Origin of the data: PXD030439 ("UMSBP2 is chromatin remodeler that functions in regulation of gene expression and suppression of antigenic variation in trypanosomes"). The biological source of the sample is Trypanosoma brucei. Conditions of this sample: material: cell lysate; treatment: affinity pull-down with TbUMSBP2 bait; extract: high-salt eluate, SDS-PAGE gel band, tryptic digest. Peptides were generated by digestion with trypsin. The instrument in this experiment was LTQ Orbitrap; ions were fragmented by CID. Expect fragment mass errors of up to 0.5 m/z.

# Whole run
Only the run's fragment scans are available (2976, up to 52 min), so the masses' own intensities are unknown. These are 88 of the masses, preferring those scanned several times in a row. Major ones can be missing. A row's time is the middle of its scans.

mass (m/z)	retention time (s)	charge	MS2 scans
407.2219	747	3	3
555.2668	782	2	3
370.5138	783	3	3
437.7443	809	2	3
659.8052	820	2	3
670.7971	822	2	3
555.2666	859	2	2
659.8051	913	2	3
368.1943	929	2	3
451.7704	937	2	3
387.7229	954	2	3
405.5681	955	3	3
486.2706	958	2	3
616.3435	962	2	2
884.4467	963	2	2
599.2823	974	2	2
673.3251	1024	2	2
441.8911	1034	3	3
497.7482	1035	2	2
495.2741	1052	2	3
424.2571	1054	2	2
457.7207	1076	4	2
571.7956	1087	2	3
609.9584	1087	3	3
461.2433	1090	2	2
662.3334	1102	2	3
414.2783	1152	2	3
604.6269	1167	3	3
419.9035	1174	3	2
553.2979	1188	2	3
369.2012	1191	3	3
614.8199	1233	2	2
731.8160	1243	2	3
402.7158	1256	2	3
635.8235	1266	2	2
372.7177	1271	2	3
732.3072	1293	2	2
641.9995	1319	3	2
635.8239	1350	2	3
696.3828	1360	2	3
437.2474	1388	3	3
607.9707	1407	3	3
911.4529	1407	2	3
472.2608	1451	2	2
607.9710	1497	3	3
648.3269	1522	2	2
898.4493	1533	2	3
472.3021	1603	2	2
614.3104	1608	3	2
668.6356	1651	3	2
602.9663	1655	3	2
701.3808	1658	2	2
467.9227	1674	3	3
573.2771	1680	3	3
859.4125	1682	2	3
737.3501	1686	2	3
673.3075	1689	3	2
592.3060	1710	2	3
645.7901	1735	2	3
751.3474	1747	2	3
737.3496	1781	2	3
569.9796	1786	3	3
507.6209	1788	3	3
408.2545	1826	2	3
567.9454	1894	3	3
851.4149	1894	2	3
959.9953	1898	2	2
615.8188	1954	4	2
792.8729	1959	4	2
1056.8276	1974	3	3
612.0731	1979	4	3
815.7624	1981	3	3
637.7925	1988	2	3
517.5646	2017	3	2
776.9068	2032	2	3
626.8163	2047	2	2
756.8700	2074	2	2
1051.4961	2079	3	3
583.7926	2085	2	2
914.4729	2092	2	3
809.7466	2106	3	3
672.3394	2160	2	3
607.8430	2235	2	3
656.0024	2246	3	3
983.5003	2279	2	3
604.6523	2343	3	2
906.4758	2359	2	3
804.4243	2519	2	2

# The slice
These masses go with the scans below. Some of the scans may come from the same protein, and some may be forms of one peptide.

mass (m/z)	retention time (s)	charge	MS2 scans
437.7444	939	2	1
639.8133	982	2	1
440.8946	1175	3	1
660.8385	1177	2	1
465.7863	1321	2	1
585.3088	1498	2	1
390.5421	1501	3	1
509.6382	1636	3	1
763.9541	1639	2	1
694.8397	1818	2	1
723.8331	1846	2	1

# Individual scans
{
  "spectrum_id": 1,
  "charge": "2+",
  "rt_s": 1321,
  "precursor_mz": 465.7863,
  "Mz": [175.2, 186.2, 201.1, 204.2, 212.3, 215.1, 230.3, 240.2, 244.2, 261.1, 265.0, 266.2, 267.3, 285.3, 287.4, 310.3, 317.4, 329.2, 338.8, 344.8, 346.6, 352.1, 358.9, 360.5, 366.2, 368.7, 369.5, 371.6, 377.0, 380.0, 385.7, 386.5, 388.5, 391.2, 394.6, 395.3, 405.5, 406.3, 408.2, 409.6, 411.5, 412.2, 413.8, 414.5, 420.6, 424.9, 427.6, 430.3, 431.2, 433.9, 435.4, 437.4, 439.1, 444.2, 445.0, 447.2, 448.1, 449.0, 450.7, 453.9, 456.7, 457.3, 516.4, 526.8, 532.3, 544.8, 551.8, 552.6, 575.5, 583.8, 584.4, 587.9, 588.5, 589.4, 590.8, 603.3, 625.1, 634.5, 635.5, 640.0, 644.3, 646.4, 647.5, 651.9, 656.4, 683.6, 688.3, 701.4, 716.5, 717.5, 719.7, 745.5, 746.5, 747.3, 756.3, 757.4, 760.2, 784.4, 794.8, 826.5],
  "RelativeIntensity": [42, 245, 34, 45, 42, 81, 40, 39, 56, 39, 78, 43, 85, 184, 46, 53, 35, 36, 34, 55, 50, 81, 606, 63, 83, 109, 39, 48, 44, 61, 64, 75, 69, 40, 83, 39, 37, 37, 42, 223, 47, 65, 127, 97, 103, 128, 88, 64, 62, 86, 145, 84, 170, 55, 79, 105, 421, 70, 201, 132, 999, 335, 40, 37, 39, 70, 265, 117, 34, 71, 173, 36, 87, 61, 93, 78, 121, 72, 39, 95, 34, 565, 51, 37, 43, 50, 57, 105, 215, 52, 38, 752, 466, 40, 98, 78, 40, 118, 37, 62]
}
Assignments: y6 (646.4), y7 +V (745.5), y8²⁺ +K (437.4), b2 +GK (186.2), b3 +V (285.3), b8 (784.4), precursor-H2O²⁺ (456.7), y6+i (647.5), y7+i (746.5)
Proposed sequence: GKVGDLLTK (prob. 95%)

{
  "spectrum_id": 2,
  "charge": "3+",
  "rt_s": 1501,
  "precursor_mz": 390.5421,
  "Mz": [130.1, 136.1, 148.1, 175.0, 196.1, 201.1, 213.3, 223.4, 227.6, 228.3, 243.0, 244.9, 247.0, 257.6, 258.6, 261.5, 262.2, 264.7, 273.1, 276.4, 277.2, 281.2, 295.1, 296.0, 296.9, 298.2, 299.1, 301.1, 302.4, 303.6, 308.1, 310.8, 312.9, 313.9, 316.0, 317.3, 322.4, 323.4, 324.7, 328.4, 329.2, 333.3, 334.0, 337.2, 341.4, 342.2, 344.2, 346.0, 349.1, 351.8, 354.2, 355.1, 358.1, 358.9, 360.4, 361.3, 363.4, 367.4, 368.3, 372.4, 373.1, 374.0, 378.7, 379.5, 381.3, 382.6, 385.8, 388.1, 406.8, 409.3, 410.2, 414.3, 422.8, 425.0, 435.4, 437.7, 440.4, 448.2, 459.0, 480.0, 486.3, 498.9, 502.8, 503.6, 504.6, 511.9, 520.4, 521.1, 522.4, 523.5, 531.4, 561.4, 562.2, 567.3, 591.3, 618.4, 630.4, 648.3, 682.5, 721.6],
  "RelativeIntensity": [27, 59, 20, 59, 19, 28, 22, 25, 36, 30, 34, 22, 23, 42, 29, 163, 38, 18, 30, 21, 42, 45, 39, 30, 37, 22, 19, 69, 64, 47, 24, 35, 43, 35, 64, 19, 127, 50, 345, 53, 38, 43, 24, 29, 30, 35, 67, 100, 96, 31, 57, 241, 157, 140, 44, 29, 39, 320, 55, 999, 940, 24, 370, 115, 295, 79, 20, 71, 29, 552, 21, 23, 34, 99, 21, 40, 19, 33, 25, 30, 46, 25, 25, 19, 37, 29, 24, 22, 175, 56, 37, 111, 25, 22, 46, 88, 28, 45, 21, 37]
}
Assignments: y2 +FR (322.4), y3 +S (409.3), y4 +L (522.4), y4²⁺ (261.5), b4 (561.4), b5 +S (648.3), b5²⁺ (324.7), b6²⁺ +L (381.3), b6-H2O²⁺ (372.4), b7²⁺ or y7-H2O²⁺ (425.0), y3+i (410.2), y4+i (523.5), b4+i (562.2)
Proposed sequence: FRQESLSFR (prob. 98%)

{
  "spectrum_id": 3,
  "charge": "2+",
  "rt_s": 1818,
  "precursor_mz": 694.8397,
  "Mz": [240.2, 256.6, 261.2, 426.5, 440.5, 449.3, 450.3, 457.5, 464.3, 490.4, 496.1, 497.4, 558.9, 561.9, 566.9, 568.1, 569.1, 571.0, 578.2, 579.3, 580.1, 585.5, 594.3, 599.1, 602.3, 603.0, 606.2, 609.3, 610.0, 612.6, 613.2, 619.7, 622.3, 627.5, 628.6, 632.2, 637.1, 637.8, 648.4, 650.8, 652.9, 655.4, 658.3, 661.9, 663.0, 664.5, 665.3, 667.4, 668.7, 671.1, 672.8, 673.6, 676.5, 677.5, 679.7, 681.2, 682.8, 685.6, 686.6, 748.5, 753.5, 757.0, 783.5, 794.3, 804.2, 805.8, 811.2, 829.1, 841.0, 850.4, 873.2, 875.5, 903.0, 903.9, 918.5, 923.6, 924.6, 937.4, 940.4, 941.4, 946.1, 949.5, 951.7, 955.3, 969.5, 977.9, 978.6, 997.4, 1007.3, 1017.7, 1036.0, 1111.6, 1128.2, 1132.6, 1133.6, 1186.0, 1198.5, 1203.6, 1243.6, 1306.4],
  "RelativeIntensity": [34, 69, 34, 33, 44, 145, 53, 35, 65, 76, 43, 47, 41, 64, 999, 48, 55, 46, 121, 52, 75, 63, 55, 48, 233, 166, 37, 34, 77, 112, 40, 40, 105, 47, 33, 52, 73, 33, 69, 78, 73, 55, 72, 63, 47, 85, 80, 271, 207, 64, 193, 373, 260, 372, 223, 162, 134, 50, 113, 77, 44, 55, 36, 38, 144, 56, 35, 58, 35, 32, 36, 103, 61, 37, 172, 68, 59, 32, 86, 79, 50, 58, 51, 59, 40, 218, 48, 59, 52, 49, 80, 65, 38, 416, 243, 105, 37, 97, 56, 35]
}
Assignments: y2 +NK (261.2), y4 +GM (449.3), y5 +E (578.2), y8 +ALL (875.5), y10 +PC(cam) (1132.6), y10²⁺ (566.9), y11 +A (1203.6), y11²⁺ (602.3), b9 (940.4), b3-NH3 (240.2), b8-NH3 (794.3), a10 (969.5), y4+i (450.3), y5+i (579.3), y10+i (1133.6)
Proposed sequence: ANAPC(cam)ALLEGMNK (prob. 99%)

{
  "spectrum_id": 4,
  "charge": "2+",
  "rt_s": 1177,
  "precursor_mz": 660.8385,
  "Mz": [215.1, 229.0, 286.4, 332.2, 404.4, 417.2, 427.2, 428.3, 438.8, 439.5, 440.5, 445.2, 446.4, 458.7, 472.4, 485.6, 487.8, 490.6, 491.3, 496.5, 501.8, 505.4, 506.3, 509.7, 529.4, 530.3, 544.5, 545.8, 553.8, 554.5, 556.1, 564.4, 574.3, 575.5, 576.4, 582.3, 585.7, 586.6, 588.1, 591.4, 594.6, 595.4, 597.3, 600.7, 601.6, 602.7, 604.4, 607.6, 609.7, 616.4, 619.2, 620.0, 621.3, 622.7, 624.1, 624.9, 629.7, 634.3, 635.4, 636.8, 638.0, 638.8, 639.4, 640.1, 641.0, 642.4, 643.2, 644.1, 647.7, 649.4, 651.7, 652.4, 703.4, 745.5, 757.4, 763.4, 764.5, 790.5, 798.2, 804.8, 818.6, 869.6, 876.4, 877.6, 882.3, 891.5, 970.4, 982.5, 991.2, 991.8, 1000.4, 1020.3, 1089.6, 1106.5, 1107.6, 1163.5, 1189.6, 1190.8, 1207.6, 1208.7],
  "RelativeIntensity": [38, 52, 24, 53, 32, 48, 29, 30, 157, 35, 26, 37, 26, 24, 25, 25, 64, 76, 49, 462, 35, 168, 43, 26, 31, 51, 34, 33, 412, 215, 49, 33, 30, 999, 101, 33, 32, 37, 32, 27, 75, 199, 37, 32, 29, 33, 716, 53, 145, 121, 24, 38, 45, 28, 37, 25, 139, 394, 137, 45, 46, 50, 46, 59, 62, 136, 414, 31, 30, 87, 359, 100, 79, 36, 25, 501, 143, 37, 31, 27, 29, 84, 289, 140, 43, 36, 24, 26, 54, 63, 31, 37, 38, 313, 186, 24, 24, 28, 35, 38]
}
Assignments: y3 +TKR (404.4), y4 +T (505.4), y5 +E (634.3), y6 +E (763.4), y7 +L (876.4), y7²⁺ (438.8), y8²⁺ +D (496.5), y9 +D (1106.5), y9²⁺ (553.8), y10 +T (1207.6), y10²⁺ (604.4), b2 +IT (215.1), b4 +DD (445.2), y5-H2O (616.4), y10-H2O (1189.6), y10-H2O²⁺ (595.4), b4-H2O (427.2), b9-H2O (1000.4), a4 (417.2), a5 (530.3), precursor-H2O²⁺ (651.7), y4+i (506.3), y5+i (635.4), y6+i (764.5), y9+i (1107.6)
Proposed sequence: ITDDLEETTKR (prob. 99%)

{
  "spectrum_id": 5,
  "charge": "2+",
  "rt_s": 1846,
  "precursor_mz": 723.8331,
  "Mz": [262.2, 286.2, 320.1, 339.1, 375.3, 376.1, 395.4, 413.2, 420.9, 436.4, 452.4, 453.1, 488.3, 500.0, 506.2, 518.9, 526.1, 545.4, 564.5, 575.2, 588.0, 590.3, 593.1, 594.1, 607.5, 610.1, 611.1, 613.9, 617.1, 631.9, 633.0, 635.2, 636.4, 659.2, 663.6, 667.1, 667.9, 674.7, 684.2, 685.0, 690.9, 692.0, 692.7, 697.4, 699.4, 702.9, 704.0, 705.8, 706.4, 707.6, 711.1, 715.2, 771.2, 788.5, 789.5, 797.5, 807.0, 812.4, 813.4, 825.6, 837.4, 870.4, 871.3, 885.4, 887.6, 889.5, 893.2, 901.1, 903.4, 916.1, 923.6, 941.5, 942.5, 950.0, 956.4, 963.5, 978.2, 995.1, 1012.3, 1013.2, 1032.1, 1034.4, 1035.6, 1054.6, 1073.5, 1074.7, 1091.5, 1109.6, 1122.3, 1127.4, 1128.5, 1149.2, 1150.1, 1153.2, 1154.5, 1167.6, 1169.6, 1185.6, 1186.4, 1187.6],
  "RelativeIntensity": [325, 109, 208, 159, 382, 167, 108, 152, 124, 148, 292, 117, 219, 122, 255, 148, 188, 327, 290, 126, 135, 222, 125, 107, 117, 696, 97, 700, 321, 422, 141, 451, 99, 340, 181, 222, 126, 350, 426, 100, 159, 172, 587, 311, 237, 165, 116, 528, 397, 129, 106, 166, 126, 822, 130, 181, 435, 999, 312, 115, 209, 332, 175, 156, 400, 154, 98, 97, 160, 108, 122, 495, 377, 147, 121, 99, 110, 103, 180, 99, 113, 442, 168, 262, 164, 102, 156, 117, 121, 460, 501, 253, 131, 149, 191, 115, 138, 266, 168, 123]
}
Assignments: y6 (610.1), y8 +SD (812.4), y9 +E (941.5), y10 +W (1127.4), y11²⁺ +V (613.9), b3 +GYV (320.1), b4 +W (506.2), b5 +E (635.2), b7 +SD (837.4), b4-H2O (488.3), b10-H2O (1034.4), y6+i (611.1), y8+i (813.4), y9+i (942.5), b10-H2O+i (1035.6)
Proposed sequence: GYVWESDGTGTFK (prob. 99%)

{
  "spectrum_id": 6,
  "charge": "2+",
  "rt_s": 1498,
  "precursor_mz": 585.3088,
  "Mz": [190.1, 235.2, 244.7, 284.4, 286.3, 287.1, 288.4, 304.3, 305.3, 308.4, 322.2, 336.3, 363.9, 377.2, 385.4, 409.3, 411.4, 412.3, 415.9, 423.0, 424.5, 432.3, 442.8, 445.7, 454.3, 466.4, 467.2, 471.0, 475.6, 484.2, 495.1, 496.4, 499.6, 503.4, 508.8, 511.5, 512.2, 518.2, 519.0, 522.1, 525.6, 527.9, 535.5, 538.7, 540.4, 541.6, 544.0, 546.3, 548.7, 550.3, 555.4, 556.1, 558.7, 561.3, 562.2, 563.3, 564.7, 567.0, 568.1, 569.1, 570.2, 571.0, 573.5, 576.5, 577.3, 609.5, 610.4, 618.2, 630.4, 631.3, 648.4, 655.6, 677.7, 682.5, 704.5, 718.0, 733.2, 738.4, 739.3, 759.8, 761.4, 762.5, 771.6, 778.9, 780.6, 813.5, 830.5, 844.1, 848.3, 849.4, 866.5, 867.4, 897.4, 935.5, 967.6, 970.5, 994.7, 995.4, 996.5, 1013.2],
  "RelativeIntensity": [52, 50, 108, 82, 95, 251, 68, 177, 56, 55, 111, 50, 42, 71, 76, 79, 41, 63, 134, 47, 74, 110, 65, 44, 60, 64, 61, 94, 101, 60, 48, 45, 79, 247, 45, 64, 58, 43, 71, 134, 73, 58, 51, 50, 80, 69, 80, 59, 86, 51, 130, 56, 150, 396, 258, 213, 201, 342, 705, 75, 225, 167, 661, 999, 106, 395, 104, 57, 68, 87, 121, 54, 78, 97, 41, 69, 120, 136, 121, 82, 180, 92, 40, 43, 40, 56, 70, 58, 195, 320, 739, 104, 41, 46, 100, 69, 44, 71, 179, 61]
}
The same neutral mass as scan 2, in a different charge state and at about the same time. Recurring here: scan 2's b4, b5, y2, y3 and y4.
Assignments: y2 +FR (322.2), y3 +S (409.3), y4 +L (522.1), y5 +S (609.5), y6 +E (738.4), y7 +Q (866.5), b2 +FR (304.3), b3 +Q (432.3), b4 +E (561.3), b5 +S (648.4), b6 +L (761.4), b7 +S (848.3), b2-H2O (286.3), b2-NH3 (287.1), b5-H2O (630.4), b5-NH3 (631.3), b7-H2O (830.5), precursor-H2O²⁺ (576.5), y5+i (610.4), b6+i (762.5), y7+i (867.4)
Proposed sequence: FRQESLSFR (prob. 99%)

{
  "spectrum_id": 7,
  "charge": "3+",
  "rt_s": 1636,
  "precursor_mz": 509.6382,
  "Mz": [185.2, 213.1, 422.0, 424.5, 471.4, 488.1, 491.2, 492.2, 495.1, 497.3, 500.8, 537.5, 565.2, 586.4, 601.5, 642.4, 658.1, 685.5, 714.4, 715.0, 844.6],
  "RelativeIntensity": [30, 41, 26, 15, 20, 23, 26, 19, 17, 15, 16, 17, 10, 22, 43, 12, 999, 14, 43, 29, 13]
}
Assignments: y5 (586.4), y10²⁺ (601.5), y11²⁺ +L (658.1), y12²⁺ +L (714.4), b2 +VL (213.1), b7²⁺ (422.0), a2 (185.2)
Proposed sequence: VLLKPQYVDQVPK (prob. 99%)

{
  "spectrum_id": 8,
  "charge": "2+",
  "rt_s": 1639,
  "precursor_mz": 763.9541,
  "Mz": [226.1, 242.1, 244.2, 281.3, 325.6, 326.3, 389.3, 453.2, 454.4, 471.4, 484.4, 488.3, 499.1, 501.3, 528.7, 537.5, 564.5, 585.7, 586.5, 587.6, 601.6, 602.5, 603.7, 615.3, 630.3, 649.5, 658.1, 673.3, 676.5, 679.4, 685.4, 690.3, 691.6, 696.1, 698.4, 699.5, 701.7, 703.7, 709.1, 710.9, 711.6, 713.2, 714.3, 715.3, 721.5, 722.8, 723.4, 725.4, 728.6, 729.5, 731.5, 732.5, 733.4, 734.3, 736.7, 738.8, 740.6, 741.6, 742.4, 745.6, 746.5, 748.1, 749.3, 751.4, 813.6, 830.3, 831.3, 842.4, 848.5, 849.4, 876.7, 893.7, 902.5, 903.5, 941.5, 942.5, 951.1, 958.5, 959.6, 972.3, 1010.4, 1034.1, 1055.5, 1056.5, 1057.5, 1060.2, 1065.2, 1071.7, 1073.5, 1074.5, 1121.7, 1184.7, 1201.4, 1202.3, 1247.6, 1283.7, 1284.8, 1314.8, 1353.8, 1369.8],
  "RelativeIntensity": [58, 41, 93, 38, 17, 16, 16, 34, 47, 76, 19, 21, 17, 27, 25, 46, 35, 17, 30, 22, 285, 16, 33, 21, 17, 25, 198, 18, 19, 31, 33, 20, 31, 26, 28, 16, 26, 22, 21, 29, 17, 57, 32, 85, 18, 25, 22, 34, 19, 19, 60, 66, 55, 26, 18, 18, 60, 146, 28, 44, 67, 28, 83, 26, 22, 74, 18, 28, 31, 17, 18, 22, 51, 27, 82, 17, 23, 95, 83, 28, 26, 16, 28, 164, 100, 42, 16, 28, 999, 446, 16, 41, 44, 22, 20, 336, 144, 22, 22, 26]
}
Assignments: y2 +PK (244.2), y6 (685.4), y7 +Y (848.5), y9 +PQ (1073.5), y10²⁺ +K (601.6), y11 +L (1314.8), y11²⁺ (658.1), b6 (679.4), b7 +Y (842.4), b8 +V (941.5), b10 +DQ (1184.7), b11 +V (1283.7), y2-H2O (226.1), y4-H2O (453.2), y7-H2O (830.3), y8-H2O (958.5), y9-H2O (1055.5), b9 or y9-NH3 (1056.5), y7-H2O+i (831.3), y7+i (849.4), b8+i (942.5), y9+i (1074.5), b11+i (1284.8)
Proposed sequence: VLLKPQYVDQVPK (prob. 99%)

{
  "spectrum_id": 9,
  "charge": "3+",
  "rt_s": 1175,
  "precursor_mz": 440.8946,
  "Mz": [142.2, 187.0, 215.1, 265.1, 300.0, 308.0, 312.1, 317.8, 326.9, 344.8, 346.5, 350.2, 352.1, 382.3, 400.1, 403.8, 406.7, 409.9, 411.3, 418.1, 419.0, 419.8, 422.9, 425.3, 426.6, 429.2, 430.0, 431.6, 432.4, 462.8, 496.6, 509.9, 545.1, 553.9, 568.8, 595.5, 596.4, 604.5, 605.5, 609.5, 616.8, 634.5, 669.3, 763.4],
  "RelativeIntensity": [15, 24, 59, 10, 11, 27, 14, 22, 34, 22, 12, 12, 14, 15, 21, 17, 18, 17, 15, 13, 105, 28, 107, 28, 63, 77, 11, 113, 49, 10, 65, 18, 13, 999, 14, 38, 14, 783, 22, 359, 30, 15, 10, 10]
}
Same neutral mass as scan 4, at another charge and at about the same time. The peaks in common include scan 4's b2, y8²⁺, y9²⁺ and y10²⁺.
Assignments: y5²⁺ (317.8), y8²⁺ +DLE (496.6), y9²⁺ +D (553.9), y10²⁺ +T (604.5), b2 +IT (215.1), y10-H2O²⁺ (595.5), a2 (187.0)
Proposed sequence: ITDDLEETTKR (prob. 99%)

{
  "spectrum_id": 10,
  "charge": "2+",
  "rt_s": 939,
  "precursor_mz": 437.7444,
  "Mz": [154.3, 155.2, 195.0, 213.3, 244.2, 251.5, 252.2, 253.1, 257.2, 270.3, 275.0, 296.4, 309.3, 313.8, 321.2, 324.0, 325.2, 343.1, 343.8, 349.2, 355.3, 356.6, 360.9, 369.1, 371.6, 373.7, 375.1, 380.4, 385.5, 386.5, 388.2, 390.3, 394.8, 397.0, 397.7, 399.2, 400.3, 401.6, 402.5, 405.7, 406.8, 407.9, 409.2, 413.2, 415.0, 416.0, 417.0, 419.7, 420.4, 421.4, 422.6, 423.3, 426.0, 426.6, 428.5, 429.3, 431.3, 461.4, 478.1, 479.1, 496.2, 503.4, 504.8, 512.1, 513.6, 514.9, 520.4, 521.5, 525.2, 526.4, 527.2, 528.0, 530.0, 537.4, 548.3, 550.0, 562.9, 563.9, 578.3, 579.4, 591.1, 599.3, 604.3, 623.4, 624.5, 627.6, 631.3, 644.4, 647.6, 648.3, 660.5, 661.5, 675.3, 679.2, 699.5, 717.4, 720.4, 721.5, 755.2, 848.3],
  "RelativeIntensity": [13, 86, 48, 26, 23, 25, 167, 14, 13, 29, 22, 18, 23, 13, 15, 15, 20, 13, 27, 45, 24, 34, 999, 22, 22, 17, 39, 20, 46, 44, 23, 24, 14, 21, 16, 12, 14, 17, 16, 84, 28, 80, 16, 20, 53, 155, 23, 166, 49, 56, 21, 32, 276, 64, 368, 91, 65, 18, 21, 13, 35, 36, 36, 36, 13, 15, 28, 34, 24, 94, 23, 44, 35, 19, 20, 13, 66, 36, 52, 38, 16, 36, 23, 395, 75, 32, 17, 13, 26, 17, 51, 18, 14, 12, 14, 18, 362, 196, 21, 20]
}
Assignments: -
Proposed sequence: not identified

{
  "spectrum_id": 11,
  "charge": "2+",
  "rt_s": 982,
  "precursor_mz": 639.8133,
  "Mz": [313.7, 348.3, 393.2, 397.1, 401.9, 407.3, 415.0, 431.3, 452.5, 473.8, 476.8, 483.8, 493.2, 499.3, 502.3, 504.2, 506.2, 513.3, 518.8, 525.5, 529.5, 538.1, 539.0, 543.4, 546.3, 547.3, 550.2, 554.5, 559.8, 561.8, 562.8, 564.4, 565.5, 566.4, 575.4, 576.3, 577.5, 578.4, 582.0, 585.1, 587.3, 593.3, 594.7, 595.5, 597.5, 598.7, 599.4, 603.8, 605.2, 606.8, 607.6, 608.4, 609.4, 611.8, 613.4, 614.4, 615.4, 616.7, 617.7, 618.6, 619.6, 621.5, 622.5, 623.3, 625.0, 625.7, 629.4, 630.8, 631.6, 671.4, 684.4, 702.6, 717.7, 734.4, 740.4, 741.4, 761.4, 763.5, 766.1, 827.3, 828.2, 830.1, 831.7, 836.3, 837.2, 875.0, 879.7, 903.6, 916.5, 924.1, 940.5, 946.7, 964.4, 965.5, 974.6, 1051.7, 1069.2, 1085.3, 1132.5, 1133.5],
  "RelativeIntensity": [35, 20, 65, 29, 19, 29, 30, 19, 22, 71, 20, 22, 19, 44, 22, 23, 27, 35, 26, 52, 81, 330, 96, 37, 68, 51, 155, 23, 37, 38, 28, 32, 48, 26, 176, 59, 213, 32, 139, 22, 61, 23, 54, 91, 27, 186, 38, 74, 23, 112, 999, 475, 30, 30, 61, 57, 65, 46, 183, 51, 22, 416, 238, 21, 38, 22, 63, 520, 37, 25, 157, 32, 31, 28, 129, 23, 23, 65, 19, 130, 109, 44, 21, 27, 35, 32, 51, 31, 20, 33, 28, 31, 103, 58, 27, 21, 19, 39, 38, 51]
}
Assignments: y3 +M(ox)VK (393.2), y5 +PS (577.5), y6 +Y (740.4), y7 +S (827.3), y8 +H (964.4), b10 (1132.5), b6-H2O (684.4), precursor-H2O²⁺ (630.8), y5+i (578.4), y6+i (741.4), y8+i (965.5)
Proposed sequence: SVQHSYPSM(ox)VK (prob. 98%)

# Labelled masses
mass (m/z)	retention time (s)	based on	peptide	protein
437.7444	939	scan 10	unknown	-
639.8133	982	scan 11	SVQHSYPSM(ox)VK	Ribonuclease L inhibitor, putative (Q38C78)
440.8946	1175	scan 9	ITDDLEETTKR	Ribonuclease L inhibitor, putative (Q38C78)
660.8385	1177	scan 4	ITDDLEETTKR	Ribonuclease L inhibitor, putative (Q38C78)
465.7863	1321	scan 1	GKVGDLLTK	Ribonuclease L inhibitor, putative (Q38C78)
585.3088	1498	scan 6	FRQESLSFR	Ribonuclease L inhibitor, putative (Q38C78)
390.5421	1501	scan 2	FRQESLSFR	Ribonuclease L inhibitor, putative (Q38C78)
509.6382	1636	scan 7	VLLKPQYVDQVPK	Ribonuclease L inhibitor, putative (Q38C78)
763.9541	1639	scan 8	VLLKPQYVDQVPK	Ribonuclease L inhibitor, putative (Q38C78)
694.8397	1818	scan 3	ANAPC(cam)ALLEGMNK	Ribonuclease L inhibitor, putative (Q38C78)
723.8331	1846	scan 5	GYVWESDGTGTFK	Heat shock protein, mitochondrial, putative (Q386P5)

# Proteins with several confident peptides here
- Scans 1, 2, 3, 4, 6, 7, 8, 9 and 11: 6 peptides of Ribonuclease L inhibitor, putative (Tb10.70.6290, Q38C78). These scans cover residues 175-187, 191-199, 333-363 and 553-565 of its 631 residues.